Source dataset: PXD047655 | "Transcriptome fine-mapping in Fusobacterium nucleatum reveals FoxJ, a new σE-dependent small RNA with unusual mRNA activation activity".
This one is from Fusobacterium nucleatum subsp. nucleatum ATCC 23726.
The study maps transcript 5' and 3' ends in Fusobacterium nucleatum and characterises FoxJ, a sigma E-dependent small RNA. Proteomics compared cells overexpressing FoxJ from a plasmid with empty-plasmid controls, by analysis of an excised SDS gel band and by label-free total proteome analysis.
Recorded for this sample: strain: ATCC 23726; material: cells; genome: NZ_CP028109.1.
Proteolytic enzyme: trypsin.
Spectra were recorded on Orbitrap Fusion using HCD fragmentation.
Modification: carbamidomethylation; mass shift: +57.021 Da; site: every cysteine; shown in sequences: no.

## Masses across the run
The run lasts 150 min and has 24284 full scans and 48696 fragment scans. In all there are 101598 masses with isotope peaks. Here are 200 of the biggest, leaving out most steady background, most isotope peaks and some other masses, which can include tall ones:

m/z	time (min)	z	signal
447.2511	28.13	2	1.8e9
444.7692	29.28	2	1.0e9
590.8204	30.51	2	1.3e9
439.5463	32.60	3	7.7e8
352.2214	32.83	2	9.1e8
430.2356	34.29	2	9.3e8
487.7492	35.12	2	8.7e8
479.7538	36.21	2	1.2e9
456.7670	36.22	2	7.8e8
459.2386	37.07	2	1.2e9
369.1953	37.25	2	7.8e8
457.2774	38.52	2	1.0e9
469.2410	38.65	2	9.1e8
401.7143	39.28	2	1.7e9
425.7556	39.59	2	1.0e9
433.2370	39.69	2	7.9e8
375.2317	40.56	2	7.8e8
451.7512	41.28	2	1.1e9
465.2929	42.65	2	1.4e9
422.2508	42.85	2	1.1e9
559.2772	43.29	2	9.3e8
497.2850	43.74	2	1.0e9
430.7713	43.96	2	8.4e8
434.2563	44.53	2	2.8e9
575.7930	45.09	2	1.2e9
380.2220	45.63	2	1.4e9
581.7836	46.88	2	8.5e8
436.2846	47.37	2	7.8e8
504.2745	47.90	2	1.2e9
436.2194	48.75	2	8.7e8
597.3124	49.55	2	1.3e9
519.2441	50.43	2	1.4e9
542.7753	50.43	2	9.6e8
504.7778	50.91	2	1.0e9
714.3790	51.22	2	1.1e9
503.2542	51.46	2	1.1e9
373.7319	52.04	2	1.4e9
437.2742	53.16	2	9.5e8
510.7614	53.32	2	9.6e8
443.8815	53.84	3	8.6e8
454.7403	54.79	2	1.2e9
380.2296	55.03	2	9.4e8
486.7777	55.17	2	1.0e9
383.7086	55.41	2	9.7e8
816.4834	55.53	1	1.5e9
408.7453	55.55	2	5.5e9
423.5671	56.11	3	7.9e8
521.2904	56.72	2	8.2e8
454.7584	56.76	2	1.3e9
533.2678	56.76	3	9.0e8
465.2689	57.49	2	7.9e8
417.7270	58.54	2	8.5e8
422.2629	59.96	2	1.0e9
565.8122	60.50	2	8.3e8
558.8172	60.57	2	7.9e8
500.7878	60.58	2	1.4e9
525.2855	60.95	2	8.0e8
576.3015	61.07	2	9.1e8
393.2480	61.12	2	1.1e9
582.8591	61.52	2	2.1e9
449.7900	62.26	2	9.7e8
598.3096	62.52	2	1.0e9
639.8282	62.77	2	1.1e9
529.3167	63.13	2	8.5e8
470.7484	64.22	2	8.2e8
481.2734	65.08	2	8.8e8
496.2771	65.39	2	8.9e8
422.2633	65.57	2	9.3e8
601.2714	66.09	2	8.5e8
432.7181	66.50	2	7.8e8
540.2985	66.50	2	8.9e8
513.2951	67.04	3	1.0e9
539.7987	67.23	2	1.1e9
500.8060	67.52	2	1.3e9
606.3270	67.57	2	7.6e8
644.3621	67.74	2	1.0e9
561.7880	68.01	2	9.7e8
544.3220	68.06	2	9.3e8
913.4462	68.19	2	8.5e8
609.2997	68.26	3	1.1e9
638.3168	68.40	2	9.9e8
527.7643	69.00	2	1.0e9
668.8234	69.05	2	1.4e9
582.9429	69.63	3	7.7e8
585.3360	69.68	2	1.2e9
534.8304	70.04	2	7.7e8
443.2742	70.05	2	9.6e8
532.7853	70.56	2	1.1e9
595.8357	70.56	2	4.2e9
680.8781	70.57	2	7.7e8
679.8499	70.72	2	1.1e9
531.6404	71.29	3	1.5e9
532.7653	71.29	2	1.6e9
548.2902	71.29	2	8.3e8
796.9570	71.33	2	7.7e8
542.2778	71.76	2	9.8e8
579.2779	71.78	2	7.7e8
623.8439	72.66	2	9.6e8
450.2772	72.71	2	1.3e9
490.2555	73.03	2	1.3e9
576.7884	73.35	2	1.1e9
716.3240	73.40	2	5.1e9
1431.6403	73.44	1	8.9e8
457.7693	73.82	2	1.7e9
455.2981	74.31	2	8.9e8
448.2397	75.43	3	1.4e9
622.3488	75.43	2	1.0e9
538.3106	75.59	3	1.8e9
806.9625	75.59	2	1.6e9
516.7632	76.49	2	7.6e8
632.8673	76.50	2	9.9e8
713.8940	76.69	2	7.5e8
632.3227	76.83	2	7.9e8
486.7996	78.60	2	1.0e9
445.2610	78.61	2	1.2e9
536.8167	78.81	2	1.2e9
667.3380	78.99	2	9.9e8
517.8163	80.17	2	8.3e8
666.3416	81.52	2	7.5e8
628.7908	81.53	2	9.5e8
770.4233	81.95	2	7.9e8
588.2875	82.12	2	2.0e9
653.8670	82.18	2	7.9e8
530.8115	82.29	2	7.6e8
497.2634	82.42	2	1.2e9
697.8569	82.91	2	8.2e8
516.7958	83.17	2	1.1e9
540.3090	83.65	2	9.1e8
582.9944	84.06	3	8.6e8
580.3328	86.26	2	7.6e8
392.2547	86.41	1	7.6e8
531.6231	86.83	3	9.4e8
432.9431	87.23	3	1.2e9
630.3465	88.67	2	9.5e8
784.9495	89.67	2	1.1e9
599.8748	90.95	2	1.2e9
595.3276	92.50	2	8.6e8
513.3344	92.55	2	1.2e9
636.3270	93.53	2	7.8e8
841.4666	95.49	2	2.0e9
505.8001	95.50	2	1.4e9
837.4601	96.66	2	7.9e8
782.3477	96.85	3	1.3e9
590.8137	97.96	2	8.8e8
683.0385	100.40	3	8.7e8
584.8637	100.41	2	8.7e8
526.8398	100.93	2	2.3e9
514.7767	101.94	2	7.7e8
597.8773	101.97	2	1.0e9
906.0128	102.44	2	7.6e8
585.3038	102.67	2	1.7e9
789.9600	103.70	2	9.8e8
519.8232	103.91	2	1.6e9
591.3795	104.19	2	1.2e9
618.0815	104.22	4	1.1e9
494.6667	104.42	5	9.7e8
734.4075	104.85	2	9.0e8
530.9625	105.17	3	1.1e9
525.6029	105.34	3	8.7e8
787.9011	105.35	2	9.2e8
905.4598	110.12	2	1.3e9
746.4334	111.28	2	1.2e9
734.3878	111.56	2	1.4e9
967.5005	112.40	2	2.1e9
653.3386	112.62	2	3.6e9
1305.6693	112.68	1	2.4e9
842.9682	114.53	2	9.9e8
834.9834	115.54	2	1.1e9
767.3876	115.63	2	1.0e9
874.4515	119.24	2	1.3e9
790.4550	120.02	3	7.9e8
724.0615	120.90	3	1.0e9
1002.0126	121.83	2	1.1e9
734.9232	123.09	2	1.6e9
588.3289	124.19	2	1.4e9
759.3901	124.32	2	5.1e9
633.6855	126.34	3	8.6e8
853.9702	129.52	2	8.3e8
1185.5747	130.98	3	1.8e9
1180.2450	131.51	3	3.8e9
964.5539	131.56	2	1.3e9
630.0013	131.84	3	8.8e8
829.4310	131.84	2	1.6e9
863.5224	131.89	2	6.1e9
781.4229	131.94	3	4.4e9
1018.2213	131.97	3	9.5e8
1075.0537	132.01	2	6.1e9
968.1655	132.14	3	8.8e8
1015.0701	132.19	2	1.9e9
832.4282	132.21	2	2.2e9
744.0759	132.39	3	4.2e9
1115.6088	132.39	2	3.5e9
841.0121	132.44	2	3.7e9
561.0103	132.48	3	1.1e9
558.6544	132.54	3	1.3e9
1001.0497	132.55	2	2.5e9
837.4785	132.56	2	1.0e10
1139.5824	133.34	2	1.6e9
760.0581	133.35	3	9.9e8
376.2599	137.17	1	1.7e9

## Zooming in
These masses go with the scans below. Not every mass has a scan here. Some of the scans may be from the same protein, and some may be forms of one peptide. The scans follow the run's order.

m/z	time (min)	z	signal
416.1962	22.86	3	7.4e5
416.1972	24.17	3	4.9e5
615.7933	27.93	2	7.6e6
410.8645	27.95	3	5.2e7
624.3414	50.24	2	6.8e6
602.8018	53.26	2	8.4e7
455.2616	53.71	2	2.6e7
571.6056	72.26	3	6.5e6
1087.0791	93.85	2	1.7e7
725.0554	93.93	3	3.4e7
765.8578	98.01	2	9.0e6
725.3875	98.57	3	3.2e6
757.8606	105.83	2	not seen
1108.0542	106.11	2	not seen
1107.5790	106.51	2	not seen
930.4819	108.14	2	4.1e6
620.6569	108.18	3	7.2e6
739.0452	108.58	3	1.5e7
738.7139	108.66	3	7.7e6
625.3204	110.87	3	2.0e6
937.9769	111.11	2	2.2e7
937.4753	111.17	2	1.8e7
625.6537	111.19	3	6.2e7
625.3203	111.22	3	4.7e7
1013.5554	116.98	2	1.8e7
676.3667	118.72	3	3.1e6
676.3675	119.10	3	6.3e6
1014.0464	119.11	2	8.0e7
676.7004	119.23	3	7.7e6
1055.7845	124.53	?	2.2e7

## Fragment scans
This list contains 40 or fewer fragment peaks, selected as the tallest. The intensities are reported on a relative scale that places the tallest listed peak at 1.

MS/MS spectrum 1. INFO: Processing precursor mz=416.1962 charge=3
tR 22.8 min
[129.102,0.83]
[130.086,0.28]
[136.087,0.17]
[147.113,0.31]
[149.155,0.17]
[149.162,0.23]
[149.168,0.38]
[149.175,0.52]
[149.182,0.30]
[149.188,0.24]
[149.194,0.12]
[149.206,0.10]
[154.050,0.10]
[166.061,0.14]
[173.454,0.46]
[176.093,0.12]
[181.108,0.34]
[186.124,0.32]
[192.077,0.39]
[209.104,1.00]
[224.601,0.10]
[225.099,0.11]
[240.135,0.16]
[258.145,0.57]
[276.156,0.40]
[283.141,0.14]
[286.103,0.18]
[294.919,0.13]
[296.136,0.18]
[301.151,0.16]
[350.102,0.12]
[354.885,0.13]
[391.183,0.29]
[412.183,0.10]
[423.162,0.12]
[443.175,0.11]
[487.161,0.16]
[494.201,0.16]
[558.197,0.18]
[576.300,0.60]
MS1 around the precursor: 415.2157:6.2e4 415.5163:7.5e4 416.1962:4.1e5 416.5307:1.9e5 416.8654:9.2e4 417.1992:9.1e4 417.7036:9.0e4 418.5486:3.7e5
Call: AHSM[+15.9949]DIGKDEK
Certainty: confident
Next best: nothing close
Ions assigned:
129.102	y1-H2O
130.086	y1-NH3
147.113	y1
181.108	a2
186.124	internal GK
209.104	b2
225.099	internal HS
258.145	y2-H2O
276.156	y2
296.136	b3
301.151	internal GKD
350.102	internal SM[+15.9949]D
391.183	y3
443.175	b4
487.161	internal HSM[+15.9949]D
494.201	b5-CH4SO
558.197	b5
576.300	y5

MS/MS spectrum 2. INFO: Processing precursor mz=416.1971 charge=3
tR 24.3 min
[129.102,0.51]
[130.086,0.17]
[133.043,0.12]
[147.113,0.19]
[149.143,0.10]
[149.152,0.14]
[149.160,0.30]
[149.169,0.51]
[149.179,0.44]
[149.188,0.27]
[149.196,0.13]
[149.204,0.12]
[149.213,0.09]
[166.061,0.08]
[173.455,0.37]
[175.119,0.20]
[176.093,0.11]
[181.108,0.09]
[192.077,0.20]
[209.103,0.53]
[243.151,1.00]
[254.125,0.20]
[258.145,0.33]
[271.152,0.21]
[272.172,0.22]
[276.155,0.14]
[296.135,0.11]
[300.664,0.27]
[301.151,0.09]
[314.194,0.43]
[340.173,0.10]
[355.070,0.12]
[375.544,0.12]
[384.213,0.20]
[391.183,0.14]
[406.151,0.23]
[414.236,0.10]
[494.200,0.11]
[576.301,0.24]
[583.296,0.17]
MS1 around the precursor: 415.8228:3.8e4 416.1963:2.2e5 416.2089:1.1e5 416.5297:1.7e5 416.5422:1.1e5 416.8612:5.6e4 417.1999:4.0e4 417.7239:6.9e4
Same precursor as scan 1, but 2 min later. The peaks in common include that scan's b2, b3, y1, y2, y3 and y5.
Call: AHSM[+15.9949]DIGKDEK
Certainty: confident
Next best: nothing close
Ions assigned:
129.102	y1-H2O
130.086	y1-NH3
147.113	y1
181.108	a2
209.103	b2
258.145	y2-H2O
276.155	y2
296.135	b3
301.151	internal GKD
391.183	y3
414.236	internal DIGK
494.200	b5-CH4SO
576.301	y5

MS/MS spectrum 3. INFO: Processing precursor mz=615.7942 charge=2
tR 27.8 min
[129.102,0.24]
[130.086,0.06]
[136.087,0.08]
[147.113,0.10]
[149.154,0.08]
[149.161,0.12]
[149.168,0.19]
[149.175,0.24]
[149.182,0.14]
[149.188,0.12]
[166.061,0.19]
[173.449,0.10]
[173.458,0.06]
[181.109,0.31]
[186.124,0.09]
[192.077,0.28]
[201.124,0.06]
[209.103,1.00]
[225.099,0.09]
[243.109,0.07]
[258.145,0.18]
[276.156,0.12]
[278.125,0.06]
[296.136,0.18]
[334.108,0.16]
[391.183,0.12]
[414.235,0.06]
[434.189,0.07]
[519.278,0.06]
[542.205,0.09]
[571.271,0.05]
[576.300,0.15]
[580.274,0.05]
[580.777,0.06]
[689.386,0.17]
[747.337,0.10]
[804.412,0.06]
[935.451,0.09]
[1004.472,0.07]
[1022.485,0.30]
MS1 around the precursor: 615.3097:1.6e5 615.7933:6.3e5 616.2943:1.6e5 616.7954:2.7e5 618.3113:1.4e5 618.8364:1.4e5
Compared with scan 1, this peptide measures about 15.99 Da lighter. The peaks in common include scan 1's b2, b3, y1, y2, y3 and y5. Moved by the same mass: scan 1's b5 to 542.205.
Call: AHSMDIGKDEK
Certainty: confident
Next best: nothing close
Ions assigned:
129.102	y1-H2O
130.086	y1-NH3
147.113	y1
181.109	a2
186.124	internal GK
209.103	b2
225.099	internal HS
258.145	y2-H2O
276.156	y2
278.125	b3-H2O
296.136	b3
334.108	internal SMD
391.183	y3
414.235	internal DIGK
519.278	y4
542.205	b5
571.271	y10-H2O^2
576.300	y5
580.274	y10^2
580.777	y10^2 13C
689.386	y6
804.412	y7
935.451	y8
1004.472	y9-H2O
1022.485	y9

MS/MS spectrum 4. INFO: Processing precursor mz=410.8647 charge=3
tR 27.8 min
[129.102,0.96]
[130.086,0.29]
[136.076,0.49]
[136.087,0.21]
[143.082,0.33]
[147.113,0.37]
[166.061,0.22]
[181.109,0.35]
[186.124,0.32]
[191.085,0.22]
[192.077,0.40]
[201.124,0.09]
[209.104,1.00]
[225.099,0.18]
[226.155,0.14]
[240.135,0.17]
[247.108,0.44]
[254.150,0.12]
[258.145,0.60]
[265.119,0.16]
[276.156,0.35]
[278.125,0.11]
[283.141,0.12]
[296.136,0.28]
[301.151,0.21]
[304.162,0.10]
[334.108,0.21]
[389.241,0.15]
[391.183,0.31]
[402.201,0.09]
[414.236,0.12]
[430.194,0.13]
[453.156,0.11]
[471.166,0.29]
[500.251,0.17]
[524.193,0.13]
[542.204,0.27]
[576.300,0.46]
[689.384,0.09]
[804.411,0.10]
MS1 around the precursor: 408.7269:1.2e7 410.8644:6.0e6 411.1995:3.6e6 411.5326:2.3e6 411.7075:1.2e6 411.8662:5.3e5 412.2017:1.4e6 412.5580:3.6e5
Same neutral mass as scan 3, in a different charge state and at about the same time. Recurring here: scan 3's b3, b5, y1, y2, y3, y5, y6 and y7.
Call: AHSMDIGKDEK
Certainty: confident
Next best: nothing close
Ions assigned:
129.102	y1-H2O
130.086	y1-NH3
147.113	y1
181.109	a2
186.124	internal GK
209.104	b2
225.099	internal HS
258.145	y2-H2O
276.156	y2
278.125	b3-H2O
296.136	b3
301.151	internal GKD
334.108	internal SMD
391.183	y3
414.236	internal DIGK
430.194	internal GKDE
471.166	internal HSMD
524.193	b5-H2O
542.204	b5
576.300	y5
689.384	y6
804.411	y7

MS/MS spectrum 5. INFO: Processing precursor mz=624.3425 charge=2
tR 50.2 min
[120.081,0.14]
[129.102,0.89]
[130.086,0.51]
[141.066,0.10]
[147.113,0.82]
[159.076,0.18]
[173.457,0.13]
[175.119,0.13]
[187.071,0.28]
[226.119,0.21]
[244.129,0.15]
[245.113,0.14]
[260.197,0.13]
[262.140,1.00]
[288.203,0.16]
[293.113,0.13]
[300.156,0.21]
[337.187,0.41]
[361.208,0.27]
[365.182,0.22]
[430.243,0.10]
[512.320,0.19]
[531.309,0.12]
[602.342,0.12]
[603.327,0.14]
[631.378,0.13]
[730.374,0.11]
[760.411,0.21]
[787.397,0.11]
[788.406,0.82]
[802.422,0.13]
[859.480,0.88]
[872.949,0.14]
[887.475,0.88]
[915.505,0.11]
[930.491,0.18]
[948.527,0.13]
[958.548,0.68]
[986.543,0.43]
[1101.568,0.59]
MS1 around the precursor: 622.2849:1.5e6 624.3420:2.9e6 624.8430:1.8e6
Call: GEIFRGQVVDK
Certainty: confident
Next best: nothing close
Ions assigned:
120.081	imm F
129.102	y1-H2O
130.086	y1-NH3
147.113	y1
159.076	a2
187.071	b2
244.129	y2-H2O
245.113	y2-NH3
262.140	y2
300.156	b3
361.208	y3
531.309	y9^2
603.327	b5
760.411	a7
788.406	b7
859.480	a8
887.475	b8
948.527	y8
958.548	a9
986.543	b9
1101.568	b10

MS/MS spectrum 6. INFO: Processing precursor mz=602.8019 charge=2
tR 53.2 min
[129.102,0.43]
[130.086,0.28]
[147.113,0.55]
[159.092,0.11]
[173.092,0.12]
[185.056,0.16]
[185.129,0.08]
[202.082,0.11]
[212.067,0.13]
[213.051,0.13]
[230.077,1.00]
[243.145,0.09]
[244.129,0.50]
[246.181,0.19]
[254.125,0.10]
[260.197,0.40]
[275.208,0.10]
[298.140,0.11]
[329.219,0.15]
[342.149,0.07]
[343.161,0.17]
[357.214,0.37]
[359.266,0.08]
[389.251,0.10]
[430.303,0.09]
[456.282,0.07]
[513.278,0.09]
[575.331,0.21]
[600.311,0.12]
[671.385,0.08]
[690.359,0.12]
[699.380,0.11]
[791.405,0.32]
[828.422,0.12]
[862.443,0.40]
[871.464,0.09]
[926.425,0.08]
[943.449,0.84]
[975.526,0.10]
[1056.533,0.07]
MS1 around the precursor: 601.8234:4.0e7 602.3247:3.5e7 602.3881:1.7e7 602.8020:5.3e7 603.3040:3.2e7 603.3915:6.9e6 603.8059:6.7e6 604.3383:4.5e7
Call: DNLATDWNKK
Certainty: confident
Next best: nothing close
Ions assigned:
129.102	y1-H2O
130.086	y1-NH3
147.113	y1
159.092	imm W
173.092	internal AT
185.129	internal LA
202.082	a2
212.067	b2-H2O
213.051	b2-NH3
230.077	b2
243.145	internal NK
275.208	y2
343.161	b3
389.251	y3
575.331	y4
690.359	y5
791.405	y6
862.443	y7
975.526	y8
Likely co-fragmented peptide: NRLESVEDLK (2+), giving y2 260.197, b4 513.278, b5 600.311, b6 699.380, b7 828.422, b8 943.449, b9 1056.533

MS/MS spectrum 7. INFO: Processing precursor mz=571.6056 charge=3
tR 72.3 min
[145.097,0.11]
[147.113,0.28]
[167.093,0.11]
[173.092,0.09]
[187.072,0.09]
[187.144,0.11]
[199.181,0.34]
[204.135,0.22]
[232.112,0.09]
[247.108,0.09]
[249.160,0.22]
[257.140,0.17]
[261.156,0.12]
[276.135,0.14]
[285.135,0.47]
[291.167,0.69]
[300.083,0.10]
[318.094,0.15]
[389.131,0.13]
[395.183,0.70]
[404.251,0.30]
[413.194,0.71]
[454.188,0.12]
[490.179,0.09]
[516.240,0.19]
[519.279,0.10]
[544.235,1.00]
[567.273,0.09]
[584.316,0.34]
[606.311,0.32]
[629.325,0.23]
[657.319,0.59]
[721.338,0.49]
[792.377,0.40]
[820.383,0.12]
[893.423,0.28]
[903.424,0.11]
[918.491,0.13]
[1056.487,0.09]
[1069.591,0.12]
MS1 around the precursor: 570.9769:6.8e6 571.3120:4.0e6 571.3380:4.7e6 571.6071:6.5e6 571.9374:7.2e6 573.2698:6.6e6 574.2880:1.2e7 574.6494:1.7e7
Call: HFQMIYTADSDISGK
Certainty: confident
Next best: nothing close
Ions assigned:
145.097	internal TA-CO
147.113	y1
173.092	internal TA
187.072	internal AD
204.135	y2
257.140	a2
276.135	internal FQ
285.135	b2
291.167	y3
300.083	internal DSD-H2O
318.094	internal DSD
389.131	internal ADSD
395.183	b3-H2O
404.251	y4
413.194	b3
516.240	a4
519.279	y5
544.235	b4
606.311	y6
629.325	a5
657.319	b5
721.338	y7
792.377	y8
820.383	b6
893.423	y9
903.424	b7-H2O
1056.487	y10

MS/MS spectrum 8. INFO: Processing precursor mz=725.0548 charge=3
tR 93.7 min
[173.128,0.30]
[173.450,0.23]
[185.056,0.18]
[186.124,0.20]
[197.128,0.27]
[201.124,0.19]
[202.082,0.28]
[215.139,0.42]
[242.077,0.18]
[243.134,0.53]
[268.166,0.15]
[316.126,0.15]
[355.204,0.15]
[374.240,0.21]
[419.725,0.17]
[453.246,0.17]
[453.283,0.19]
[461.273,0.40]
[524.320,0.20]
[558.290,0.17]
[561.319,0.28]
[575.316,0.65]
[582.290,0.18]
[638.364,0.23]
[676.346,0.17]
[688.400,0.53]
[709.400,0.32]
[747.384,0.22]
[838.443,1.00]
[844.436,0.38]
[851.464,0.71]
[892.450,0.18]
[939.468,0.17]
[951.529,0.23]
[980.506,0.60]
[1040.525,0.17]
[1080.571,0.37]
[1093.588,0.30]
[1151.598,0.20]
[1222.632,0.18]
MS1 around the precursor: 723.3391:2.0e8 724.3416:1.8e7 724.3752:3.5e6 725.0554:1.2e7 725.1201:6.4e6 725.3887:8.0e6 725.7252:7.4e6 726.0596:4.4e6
Call: AGKPVANAEIEIEYLNSNIK
Certainty: confident
Next best: nothing close
Ions assigned:
186.124	internal GK
197.128	internal PV
202.082	internal NS
215.139	internal EI-CO
243.134	internal EI
268.166	internal PVA
316.126	internal NSN
355.204	b8^2
374.240	y3
419.725	b9^2
453.246	internal PVANA
453.283	b5
461.273	y4
524.320	b6
558.290	y5-NH3
575.316	y5
582.290	internal PVANAE
638.364	b7
688.400	y6
709.400	b8
838.443	b9
851.464	y7
951.529	b10
980.506	y8
1080.571	b11
1093.588	y9
1222.632	y10

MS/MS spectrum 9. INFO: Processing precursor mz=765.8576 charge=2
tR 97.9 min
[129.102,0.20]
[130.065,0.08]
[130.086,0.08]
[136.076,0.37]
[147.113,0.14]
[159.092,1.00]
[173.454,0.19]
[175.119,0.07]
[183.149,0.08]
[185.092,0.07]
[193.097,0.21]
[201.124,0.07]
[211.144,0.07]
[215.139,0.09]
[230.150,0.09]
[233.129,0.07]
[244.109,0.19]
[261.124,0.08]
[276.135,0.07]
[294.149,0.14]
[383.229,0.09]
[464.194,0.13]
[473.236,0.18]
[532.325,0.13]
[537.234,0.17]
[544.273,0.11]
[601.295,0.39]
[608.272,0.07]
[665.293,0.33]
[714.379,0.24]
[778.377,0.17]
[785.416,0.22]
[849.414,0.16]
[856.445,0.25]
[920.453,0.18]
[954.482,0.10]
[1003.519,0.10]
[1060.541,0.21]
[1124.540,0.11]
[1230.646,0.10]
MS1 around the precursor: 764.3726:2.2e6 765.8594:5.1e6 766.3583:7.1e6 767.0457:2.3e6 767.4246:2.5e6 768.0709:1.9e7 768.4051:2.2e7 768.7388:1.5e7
Call: GYWGFAALGAGGEM[+15.9949]K
Certainty: confident
Next best: nothing close
Ions assigned:
129.102	y1-H2O
130.086	y1-NH3
136.076	imm Y
147.113	y1
159.092	imm W
193.097	a2
230.150	y2-CH4SO
244.109	internal WG
276.135	internal GFA
294.149	y2
464.194	b4
473.236	y5-CH4SO
537.234	y5
544.273	y6-CH4SO
601.295	y7-CH4SO
608.272	y6
665.293	y7
714.379	y8-CH4SO
778.377	y8
785.416	y9-CH4SO
849.414	y9
920.453	y10
1003.519	y11-CH4SO
1060.541	y12-CH4SO
1124.540	y12

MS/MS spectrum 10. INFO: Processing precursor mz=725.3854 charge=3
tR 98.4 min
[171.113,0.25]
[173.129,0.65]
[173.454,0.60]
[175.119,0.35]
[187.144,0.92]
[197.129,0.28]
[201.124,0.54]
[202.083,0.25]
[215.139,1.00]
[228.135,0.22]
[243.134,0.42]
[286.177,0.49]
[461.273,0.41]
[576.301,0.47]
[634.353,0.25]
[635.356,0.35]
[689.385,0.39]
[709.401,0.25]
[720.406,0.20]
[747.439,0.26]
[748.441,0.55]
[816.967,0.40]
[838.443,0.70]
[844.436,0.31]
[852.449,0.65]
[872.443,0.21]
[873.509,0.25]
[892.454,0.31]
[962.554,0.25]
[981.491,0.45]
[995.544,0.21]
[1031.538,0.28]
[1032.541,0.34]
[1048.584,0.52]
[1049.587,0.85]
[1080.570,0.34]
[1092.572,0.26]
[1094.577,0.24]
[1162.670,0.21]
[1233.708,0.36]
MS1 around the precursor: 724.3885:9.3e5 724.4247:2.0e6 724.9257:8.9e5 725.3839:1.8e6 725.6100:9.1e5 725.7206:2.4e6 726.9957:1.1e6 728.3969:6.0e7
Relative to scan 8, this peptide measures about 0.99 Da heavier. Shared peaks include scan 8's b8, b9, b11 and y4. Moved by the same mass: scan 8's y5 to 576.301, y6 to 689.385, y7 to 852.449, y8 to 981.491, y9 to 1094.577.
Call: AGKPVANAEIEIEYLN[+0.9840]SNIK
Certainty: probable
Next best: nothing close
Ions assigned:
461.273	y4
576.301	y5
689.385	y6
709.401	b8
838.443	b9
852.449	y7
981.491	y8
1080.570	b11
1094.577	y9

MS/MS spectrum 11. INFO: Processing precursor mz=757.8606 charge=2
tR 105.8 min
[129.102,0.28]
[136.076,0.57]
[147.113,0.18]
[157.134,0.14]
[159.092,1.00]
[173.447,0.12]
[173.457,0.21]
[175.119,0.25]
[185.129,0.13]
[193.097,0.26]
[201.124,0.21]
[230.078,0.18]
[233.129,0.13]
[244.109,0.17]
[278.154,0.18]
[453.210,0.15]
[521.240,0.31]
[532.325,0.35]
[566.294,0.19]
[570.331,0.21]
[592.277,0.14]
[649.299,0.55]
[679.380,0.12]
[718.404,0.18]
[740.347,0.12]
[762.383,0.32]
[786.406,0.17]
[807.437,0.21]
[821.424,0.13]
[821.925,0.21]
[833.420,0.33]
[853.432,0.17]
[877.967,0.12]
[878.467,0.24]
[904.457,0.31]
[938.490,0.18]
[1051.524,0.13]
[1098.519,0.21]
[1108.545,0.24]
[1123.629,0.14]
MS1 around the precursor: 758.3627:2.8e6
Compared with scan 9, this peptide measures about 15.99 Da lighter. The peaks in common include scan 9's y1. Shifted by that mass: that scan's y2 to 278.154, y5 to 521.240, y6 to 592.277, y7 to 649.299, y8 to 762.383.
Call: GYWGFAALGAGGEMK
Certainty: confident
Next best: nothing close
Ions assigned:
129.102	y1-H2O
136.076	imm Y
147.113	y1
159.092	imm W
193.097	a2
244.109	internal WG
278.154	y2
521.240	y5
592.277	y6
649.299	y7
762.383	y8
833.420	y9
904.457	y10
1051.524	y11
1108.545	y12
Likely co-fragmented peptide: LATECGYWPIFR (2+), giving y1 175.119, b2 185.129, y4 532.325, y5 718.404, y7 938.490, y8 1098.519

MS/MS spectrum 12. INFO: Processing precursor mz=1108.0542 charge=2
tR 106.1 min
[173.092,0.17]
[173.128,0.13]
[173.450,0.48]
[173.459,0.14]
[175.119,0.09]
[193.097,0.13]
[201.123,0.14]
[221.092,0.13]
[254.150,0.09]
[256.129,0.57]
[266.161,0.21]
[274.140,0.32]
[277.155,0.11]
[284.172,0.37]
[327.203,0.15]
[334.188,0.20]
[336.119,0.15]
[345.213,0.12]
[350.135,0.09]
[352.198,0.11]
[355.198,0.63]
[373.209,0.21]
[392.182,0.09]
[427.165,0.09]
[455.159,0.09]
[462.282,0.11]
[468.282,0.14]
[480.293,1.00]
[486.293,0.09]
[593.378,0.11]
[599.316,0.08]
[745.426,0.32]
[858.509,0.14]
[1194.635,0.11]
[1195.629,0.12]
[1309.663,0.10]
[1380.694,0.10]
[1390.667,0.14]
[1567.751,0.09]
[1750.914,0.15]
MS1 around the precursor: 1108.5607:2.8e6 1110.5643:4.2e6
Call: TATVIYADAN[+0.9840]GYFSFIPVHK
Certainty: probable
Next best: nothing close
Ions assigned:
173.092	b2
173.128	internal TV-CO
193.097	internal GY-CO
201.123	internal TV
221.092	internal GY
256.129	b3-H2O
266.161	y2-H2O
274.140	b3
277.155	internal IY
284.172	y2
334.188	internal PVH
336.119	internal N[+0.9840]GY
345.213	a4
350.135	internal YAD
355.198	b4-H2O
373.209	b4
462.282	y4-H2O
468.282	b5-H2O
480.293	y4
486.293	b5
593.378	y5
1194.635	y10
1195.629	y10 13C
1309.663	y11
1380.694	y12

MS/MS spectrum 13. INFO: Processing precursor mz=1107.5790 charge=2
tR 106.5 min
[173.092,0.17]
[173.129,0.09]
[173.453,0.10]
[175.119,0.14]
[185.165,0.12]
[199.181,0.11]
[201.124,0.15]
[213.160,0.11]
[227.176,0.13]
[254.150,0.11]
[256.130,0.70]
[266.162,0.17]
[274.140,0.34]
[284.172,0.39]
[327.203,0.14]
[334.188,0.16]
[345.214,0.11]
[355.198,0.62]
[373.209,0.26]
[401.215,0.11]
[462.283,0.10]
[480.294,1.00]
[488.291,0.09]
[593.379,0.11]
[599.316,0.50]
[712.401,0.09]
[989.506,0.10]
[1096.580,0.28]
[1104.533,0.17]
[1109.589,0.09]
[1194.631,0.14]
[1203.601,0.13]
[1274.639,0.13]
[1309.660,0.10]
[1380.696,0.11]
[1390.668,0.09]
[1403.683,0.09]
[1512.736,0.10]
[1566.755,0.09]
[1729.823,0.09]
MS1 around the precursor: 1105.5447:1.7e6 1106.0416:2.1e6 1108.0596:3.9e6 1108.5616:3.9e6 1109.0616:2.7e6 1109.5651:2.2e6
Against scan 12, this peptide measures about 0.95 Da lighter. Shared peaks include that scan's b2, b3, b4, y2, y4, y5 and y10.
Call: TATVIYADANGYFSFIPVHK
Certainty: probable
Next best: nothing close
Ions assigned:
173.092	b2
173.129	internal TV-CO
185.165	internal VI-CO
201.124	internal TV
213.160	internal VI
256.130	b3-H2O
266.162	y2-H2O
274.140	b3
284.172	y2
334.188	internal PVH
345.214	a4
355.198	b4-H2O
373.209	b4
462.283	y4-H2O
480.294	y4
593.379	y5
1194.631	y10

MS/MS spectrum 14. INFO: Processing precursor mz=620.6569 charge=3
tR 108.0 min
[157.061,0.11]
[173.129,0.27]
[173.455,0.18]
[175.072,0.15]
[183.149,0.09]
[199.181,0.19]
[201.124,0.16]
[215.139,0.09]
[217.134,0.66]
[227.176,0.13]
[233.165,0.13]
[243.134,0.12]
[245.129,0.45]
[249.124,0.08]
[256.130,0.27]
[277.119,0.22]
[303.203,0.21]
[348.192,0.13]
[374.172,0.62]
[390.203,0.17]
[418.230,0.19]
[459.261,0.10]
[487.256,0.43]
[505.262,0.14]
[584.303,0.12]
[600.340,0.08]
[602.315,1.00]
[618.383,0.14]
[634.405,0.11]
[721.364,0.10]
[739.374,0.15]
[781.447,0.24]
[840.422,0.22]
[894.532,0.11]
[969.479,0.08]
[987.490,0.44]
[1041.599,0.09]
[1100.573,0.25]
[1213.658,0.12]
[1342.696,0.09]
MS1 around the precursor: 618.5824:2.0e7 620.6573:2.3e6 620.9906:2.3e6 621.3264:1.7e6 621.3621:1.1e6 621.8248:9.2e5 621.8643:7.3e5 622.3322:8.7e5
Call: SSVPFELIFTHPSDGVK
Certainty: confident
Next best: nothing close
Ions assigned:
157.061	b2-H2O
175.072	b2
199.181	internal LI-CO
215.139	internal EL-CO
217.134	internal PF-CO
227.176	internal LI
243.134	internal EL
245.129	internal PF
249.124	internal FT
256.130	b3-H2O
277.119	internal FE
303.203	y3
374.172	internal PFE
390.203	internal FEL
418.230	y4
487.256	y5-H2O
505.262	y5
584.303	y6-H2O
600.340	internal PFELI
602.315	y6
721.364	y7-H2O
739.374	y7
840.422	y8
969.479	y9-H2O
987.490	y9
1100.573	y10
1213.658	y11
1342.696	y12

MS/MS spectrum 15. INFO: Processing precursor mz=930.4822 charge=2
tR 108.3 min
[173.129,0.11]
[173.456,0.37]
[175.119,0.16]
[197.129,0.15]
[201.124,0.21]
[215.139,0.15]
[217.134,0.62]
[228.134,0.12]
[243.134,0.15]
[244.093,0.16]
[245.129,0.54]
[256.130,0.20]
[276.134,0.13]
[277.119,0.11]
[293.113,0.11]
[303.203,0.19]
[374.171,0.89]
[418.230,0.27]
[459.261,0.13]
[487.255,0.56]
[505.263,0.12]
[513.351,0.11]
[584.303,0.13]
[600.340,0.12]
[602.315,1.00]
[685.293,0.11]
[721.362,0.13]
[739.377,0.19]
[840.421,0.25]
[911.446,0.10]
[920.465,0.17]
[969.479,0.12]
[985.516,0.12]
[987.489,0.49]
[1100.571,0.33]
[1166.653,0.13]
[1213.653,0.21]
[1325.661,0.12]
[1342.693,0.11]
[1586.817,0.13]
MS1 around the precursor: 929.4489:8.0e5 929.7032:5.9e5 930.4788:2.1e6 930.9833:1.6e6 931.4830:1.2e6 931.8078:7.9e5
Same neutral mass as scan 14, in a different charge state and at about the same time. Shared peaks include that scan's y5, y6, y7, y8, y9, y10, y11 and y12.
Call: SSVPFELIFTHPSDGVK
Certainty: confident
Next best: nothing close
Ions assigned:
197.129	internal VP
215.139	internal EL-CO
217.134	internal PF-CO
243.134	internal EL
245.129	internal PF
256.130	b3-H2O
277.119	internal FE
303.203	y3
374.171	internal PFE
418.230	y4
487.255	y5-H2O
505.263	y5
584.303	y6-H2O
600.340	internal PFELI
602.315	y6
721.362	y7-H2O
739.377	y7
840.421	y8
969.479	y9-H2O
987.489	y9
1100.571	y10
1213.653	y11
1325.661	y12-NH3
1342.693	y12
1586.817	y14

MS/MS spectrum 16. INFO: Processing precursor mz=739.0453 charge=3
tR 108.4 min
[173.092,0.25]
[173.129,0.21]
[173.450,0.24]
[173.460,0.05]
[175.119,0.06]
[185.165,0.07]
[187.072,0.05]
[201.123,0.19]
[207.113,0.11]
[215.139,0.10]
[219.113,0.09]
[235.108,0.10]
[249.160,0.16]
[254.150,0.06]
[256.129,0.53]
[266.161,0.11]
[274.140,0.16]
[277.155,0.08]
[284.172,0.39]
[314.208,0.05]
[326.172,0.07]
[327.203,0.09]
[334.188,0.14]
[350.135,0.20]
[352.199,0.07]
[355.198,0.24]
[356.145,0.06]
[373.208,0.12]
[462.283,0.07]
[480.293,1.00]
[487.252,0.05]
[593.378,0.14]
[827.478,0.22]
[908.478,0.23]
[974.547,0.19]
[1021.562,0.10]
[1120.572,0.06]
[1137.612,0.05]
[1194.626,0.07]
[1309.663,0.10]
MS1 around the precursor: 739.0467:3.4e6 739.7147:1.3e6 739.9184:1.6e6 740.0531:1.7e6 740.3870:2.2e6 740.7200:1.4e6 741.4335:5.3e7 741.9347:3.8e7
Same neutral mass as scan 12, in a different charge state, but 2 min later. Shared peaks include scan 12's b2, b3, b4, y2, y4, y5, y10 and y11.
Call: TATVIYADAN[+0.9840]GYFSFIPVHK
Certainty: likely
Next best: TATVIYADANGYFSFIPVHK at M+1 (unlikely)
Ions assigned (first sequence):
173.092	b2
173.129	internal TV-CO
187.072	internal AD
201.123	internal TV
207.113	internal YA-CO
235.108	internal YA
249.160	internal IY-CO
256.129	b3-H2O
266.161	y2-H2O
274.140	b3
277.155	internal IY
284.172	y2
314.208	internal TVI
334.188	internal PVH
350.135	internal YAD
355.198	b4-H2O
373.208	b4
462.283	y4-H2O
480.293	y4
593.378	y5
827.478	y7
974.547	y8
1137.612	y9
1194.626	y10
1309.663	y11

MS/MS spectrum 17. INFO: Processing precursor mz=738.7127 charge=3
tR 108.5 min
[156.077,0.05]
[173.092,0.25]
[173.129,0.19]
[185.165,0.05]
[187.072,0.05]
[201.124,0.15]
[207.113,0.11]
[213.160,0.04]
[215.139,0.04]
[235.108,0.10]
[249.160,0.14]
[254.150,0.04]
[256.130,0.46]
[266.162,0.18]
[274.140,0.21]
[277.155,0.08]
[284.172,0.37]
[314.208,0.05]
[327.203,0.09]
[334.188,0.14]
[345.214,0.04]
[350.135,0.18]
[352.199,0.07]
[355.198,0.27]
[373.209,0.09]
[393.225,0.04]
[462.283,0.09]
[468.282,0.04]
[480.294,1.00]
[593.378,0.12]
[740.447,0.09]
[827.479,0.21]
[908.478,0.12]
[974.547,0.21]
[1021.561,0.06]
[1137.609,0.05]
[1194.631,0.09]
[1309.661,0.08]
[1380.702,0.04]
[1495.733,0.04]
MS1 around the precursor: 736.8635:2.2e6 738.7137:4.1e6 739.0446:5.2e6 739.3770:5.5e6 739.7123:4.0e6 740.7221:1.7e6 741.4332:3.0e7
Same neutral mass as scan 13, in a different charge state, but 2 min later. Recurring here: scan 13's b2, b3, b4, y2, y4, y5 and y10.
Call: TATVIYADANGYFSFIPVHK
Certainty: confident
Next best: nothing close
Ions assigned:
173.092	b2
173.129	internal TV-CO
185.165	internal VI-CO
187.072	internal AD
201.124	internal TV
207.113	internal YA-CO
213.160	internal VI
235.108	internal YA
249.160	internal IY-CO
256.130	b3-H2O
266.162	y2-H2O
274.140	b3
277.155	internal IY
284.172	y2
314.208	internal TVI
334.188	internal PVH
345.214	a4
350.135	internal YAD
355.198	b4-H2O
373.209	b4
462.283	y4-H2O
468.282	b5-H2O
480.294	y4
593.378	y5
740.447	y6
827.479	y7
974.547	y8
1137.609	y9
1194.631	y10

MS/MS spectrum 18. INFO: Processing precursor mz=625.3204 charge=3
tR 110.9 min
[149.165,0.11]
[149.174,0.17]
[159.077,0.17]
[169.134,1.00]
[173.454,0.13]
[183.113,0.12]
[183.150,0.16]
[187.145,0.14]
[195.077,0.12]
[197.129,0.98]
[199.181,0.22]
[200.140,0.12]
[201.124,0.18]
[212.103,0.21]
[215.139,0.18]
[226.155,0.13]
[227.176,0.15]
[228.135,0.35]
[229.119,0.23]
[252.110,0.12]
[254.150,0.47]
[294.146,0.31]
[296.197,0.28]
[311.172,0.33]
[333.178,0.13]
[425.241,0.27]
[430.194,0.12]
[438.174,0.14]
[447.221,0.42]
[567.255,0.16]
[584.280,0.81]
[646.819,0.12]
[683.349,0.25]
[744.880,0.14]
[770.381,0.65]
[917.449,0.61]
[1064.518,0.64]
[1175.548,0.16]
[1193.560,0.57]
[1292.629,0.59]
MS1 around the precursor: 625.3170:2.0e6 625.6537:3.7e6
Call: GTINPVVEFFSVHNGEK
Certainty: confident
Next best: nothing close
Ions assigned:
159.077	b2
169.134	internal PV-CO
187.145	internal TI-CO
197.129	internal PV
200.140	internal IN-CO
201.124	internal VE-CO
212.103	internal NP
215.139	internal TI
228.135	internal IN
229.119	internal VE
252.110	internal HN
254.150	b3-H2O
296.197	internal PVV
311.172	internal NPV
333.178	y3
425.241	internal PVVE
430.194	y4-NH3
438.174	internal HNGE
447.221	y4
567.255	y5-NH3
584.280	y5
646.819	y11^2
683.349	y6
744.880	y13^2
770.381	y7
917.449	y8
1064.518	y9
1175.548	y10-H2O
1193.560	y10
1292.629	y11

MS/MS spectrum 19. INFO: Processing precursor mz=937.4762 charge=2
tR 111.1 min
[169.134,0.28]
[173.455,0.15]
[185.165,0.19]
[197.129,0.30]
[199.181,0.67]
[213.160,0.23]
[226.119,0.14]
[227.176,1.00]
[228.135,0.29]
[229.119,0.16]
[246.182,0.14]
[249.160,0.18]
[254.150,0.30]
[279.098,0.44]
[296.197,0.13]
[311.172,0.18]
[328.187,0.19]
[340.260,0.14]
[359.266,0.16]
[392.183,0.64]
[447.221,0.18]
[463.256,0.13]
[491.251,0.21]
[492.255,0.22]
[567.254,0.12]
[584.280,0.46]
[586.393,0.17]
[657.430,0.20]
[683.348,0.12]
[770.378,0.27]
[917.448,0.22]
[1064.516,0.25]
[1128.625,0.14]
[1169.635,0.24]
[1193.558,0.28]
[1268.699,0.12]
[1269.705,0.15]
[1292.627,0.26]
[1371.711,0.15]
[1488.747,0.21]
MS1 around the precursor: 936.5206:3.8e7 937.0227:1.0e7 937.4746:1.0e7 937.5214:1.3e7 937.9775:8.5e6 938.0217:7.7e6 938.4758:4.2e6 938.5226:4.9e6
Same neutral mass as scan 18, at another charge and at about the same time. Shared peaks include that scan's y4, y5, y6, y7, y8, y9, y10 and y11.
Call: GTINPVVEFFSVHNGEK
Certainty: confident
Next best: nothing close
Ions assigned:
254.150	b3-H2O
296.197	internal PVV
311.172	internal NPV
328.187	internal VVE
447.221	y4
567.254	y5-NH3
584.280	y5
683.348	y6
770.378	y7
917.448	y8
1064.516	y9
1193.558	y10
1292.627	y11
1488.747	y13

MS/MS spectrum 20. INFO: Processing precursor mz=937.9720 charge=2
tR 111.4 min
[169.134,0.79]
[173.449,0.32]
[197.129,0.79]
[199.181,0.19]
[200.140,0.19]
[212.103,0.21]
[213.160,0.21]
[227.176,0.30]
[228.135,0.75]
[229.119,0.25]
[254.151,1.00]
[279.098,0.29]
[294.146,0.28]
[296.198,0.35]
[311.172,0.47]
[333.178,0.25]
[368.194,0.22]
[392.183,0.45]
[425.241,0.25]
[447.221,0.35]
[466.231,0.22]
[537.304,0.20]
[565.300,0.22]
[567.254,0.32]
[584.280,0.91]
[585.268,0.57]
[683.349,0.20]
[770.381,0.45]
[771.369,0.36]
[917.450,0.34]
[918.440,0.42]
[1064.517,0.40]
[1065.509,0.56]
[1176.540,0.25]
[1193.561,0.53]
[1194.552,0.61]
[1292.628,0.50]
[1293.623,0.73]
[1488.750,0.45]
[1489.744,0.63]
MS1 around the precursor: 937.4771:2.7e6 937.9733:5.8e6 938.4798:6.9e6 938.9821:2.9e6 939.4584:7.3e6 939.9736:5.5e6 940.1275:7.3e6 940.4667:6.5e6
Call: no peptide assigned

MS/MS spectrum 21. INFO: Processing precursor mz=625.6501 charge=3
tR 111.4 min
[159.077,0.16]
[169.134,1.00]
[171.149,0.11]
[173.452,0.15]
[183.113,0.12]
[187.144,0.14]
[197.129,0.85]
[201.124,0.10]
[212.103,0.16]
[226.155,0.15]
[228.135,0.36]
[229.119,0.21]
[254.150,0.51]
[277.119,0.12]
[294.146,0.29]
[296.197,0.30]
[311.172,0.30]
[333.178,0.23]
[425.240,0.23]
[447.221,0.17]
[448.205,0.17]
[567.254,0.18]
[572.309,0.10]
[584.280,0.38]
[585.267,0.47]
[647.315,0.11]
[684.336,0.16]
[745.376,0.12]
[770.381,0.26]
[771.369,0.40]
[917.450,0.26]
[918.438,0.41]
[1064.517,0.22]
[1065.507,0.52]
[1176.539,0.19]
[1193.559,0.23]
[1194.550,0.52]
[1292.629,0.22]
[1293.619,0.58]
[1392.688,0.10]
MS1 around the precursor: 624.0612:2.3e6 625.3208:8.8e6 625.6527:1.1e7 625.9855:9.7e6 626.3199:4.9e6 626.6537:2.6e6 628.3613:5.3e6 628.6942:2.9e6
Compared with scan 18, the neutral mass is about 0.99 Da heavier. Shared peaks include that scan's b2 and y3. Shifted by that mass: that scan's y4 to 448.205, y5 to 585.267, y6 to 684.336, y7 to 771.369, y8 to 918.438.
Call: GTINPVVEFFSVHN[+0.9840]GEK
Certainty: probable
Next best: nothing close
Ions assigned:
159.077	b2
169.134	internal PV-CO
197.129	internal PV
201.124	internal VE-CO
212.103	internal NP
228.135	internal IN
229.119	internal VE
254.150	b3-H2O
277.119	internal EF
296.197	internal PVV
311.172	internal NPV
333.178	y3
425.240	internal PVVE
448.205	y4
567.254	y5-H2O
572.309	internal PVVEF
585.267	y5
647.315	y11^2
684.336	y6
745.376	y13^2
771.369	y7
918.438	y8
1065.507	y9
1176.539	y10-H2O
1194.550	y10
1293.619	y11
1392.688	y12

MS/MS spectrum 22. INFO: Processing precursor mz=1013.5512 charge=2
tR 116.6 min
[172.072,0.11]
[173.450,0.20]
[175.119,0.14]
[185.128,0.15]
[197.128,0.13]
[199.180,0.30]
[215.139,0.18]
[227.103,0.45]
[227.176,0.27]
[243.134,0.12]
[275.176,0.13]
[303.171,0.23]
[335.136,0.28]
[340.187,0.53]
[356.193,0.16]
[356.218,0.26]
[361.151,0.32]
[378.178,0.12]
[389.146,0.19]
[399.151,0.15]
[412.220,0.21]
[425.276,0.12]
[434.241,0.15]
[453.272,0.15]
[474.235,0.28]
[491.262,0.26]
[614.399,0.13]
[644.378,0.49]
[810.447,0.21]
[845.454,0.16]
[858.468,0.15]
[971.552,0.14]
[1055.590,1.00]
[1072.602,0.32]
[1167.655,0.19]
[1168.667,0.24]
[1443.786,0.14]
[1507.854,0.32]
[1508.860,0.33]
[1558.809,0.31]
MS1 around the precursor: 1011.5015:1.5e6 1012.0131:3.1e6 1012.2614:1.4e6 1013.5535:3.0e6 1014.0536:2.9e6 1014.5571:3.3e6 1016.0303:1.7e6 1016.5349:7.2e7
Call: LANGYPEIIPLSNPITWK
Certainty: probable
Next best: nothing close
Ions assigned:
185.128	b2
335.136	internal NGY
340.187	internal PEI
356.193	b4
356.218	internal EII
412.220	internal PLSN
434.241	y3
453.272	internal PEII
644.378	y5
845.454	y7
1055.590	y9
1168.667	y10
1507.854	y13
1508.860	y13 13C

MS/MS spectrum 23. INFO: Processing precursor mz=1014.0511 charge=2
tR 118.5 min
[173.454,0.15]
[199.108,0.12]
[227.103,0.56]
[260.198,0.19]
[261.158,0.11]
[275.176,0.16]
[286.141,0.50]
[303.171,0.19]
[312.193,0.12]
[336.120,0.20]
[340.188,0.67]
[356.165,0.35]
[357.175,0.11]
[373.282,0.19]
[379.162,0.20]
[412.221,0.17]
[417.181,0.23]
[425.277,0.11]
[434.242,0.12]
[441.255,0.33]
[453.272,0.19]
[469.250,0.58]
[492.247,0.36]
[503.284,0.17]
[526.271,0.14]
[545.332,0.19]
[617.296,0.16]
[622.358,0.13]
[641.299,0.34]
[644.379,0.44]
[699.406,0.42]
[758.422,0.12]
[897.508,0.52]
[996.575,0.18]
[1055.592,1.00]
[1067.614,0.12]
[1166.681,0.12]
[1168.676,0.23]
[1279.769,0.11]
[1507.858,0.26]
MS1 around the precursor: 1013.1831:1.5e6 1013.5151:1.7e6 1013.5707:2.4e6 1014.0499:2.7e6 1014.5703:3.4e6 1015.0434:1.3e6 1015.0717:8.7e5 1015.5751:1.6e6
Against scan 22, the neutral mass is about 1.00 Da heavier. Recurring here: that scan's y3, y5, y9, y10 and y13.
Call: LAN[+0.9840]GYPEIIPLSNPITWK
Certainty: probable
Next best: nothing close
Ions assigned:
312.193	internal PIT
336.120	internal N[+0.9840]GY
340.188	internal PEI
357.175	b4
412.221	internal PLSN
434.242	y3
453.272	internal PEII
617.296	b6
622.358	internal PLSNPI
644.379	y5
758.422	y6
1055.592	y9
1168.676	y10
1507.858	y13

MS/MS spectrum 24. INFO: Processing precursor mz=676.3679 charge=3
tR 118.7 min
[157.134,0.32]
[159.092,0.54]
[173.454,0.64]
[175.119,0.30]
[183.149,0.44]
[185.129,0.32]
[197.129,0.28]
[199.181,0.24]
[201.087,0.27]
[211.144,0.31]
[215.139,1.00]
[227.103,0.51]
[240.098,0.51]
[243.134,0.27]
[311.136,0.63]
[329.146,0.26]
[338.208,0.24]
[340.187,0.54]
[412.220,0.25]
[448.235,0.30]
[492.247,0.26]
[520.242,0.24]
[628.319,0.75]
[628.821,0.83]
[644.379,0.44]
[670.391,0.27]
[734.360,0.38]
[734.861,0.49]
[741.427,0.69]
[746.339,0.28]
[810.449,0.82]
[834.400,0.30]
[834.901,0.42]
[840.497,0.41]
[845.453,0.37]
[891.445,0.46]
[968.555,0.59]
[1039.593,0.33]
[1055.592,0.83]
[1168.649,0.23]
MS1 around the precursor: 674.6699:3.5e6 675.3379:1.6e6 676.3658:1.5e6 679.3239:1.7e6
Against scan 22, the neutral mass is about 0.99 Da heavier. Recurring here: scan 22's b2, y5, y7 and y9.
Call: LAN[+0.9840]GYPEIIPLSNPITWK
Certainty: probable
Next best: nothing close
Ions assigned:
157.134	a2
159.092	imm W
185.129	b2
492.247	a5
520.242	b5
644.379	y5
746.339	b7
845.453	y7
1055.592	y9

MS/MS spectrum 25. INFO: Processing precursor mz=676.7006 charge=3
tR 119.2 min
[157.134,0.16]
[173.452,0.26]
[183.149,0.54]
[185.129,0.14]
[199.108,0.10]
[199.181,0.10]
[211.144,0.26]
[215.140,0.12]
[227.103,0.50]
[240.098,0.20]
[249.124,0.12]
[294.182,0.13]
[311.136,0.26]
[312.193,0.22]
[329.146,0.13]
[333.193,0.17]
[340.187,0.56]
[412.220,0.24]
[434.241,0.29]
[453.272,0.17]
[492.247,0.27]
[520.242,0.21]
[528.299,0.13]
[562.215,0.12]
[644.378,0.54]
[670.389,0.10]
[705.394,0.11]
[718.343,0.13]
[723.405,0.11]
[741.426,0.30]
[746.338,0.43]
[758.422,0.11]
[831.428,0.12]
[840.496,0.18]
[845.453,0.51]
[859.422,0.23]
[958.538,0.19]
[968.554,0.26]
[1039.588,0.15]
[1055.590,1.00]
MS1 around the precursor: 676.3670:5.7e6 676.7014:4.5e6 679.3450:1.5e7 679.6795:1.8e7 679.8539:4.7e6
Call: LAN[+0.9840]GYPEIIPLSNPITWK at M+1
Certainty: probable
Next best: nothing close
Ions assigned:
157.134	a2
183.149	internal IP-CO
185.129	b2
199.108	internal PE-CO
211.144	internal IP
215.140	internal IT
227.103	internal PE
294.182	internal PIT-H2O
312.193	internal PIT
333.193	y2
340.187	internal PEI
412.220	internal PLSN
434.241	y3
453.272	internal PEII
492.247	a5
520.242	b5
528.299	y9^2
644.378	y5
718.343	a7
746.338	b7
758.422	y6
831.428	a8
845.453	y7
859.422	b8
958.538	y8
1055.590	y9

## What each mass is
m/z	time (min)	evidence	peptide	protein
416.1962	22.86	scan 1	AHSM[+15.9949]DIGKDEK	DUF4198 domain-containing protein (D5REI8)
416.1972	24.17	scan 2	AHSM[+15.9949]DIGKDEK	DUF4198 domain-containing protein (D5REI8)
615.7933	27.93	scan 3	AHSMDIGKDEK	DUF4198 domain-containing protein (D5REI8)
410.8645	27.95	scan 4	AHSMDIGKDEK	DUF4198 domain-containing protein (D5REI8)
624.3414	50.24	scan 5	GEIFRGQVVDK	DUF4198 domain-containing protein (D5REI8)
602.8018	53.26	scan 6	DNLATDWNKK	DUF4198 domain-containing protein (D5REI8)
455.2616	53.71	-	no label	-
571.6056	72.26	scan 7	HFQMIYTADSDISGK	DUF4198 domain-containing protein (D5REI8)
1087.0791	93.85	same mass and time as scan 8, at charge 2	AGKPVANAEIEIEYLNSNIK	DUF4198 domain-containing protein (D5REI8)
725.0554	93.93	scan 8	AGKPVANAEIEIEYLNSNIK	DUF4198 domain-containing protein (D5REI8)
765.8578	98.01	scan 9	GYWGFAALGAGGEM[+15.9949]K	DUF4198 domain-containing protein (D5REI8)
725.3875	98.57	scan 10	AGKPVANAEIEIEYLN[+0.9840]SNIK	DUF4198 domain-containing protein (D5REI8)
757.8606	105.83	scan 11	GYWGFAALGAGGEMK	DUF4198 domain-containing protein (D5REI8)
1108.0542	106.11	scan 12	TATVIYADAN[+0.9840]GYFSFIPVHK	DUF4198 domain-containing protein (D5REI8)
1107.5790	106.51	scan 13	TATVIYADANGYFSFIPVHK	DUF4198 domain-containing protein (D5REI8)
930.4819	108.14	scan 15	SSVPFELIFTHPSDGVK	DUF4198 domain-containing protein (D5REI8)
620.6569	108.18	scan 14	SSVPFELIFTHPSDGVK	DUF4198 domain-containing protein (D5REI8)
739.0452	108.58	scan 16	TATVIYADAN[+0.9840]GYFSFIPVHK (uncertain)	DUF4198 domain-containing protein (D5REI8)
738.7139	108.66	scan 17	TATVIYADANGYFSFIPVHK	DUF4198 domain-containing protein (D5REI8)
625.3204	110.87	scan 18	GTINPVVEFFSVHNGEK	DUF4198 domain-containing protein (D5REI8)
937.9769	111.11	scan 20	no label	-
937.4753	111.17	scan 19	GTINPVVEFFSVHNGEK	DUF4198 domain-containing protein (D5REI8)
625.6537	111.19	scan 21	GTINPVVEFFSVHN[+0.9840]GEK	DUF4198 domain-containing protein (D5REI8)
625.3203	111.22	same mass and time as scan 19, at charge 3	GTINPVVEFFSVHNGEK	DUF4198 domain-containing protein (D5REI8)
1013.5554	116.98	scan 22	LANGYPEIIPLSNPITWK	DUF4198 domain-containing protein (D5REI8)
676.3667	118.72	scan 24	LAN[+0.9840]GYPEIIPLSNPITWK	DUF4198 domain-containing protein (D5REI8)
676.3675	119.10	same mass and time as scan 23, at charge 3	LAN[+0.9840]GYPEIIPLSNPITWK	DUF4198 domain-containing protein (D5REI8)
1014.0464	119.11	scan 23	LAN[+0.9840]GYPEIIPLSNPITWK	DUF4198 domain-containing protein (D5REI8)
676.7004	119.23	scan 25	LAN[+0.9840]GYPEIIPLSNPITWK at M+1	DUF4198 domain-containing protein (D5REI8)
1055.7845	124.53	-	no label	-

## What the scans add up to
- Scans 1, 2, 3, 4, 5, 6, 7, 8, 9, 10, 11, 12, 13, 14, 15, 16, 17, 18, 19, 21, 22, 23, 24 and 25: 10 peptides of DUF4198 domain-containing protein (HMPREF0397_1623, D5REI8). These scans cover residues 22-81, 148-206 and 219-253 of its 270 residues.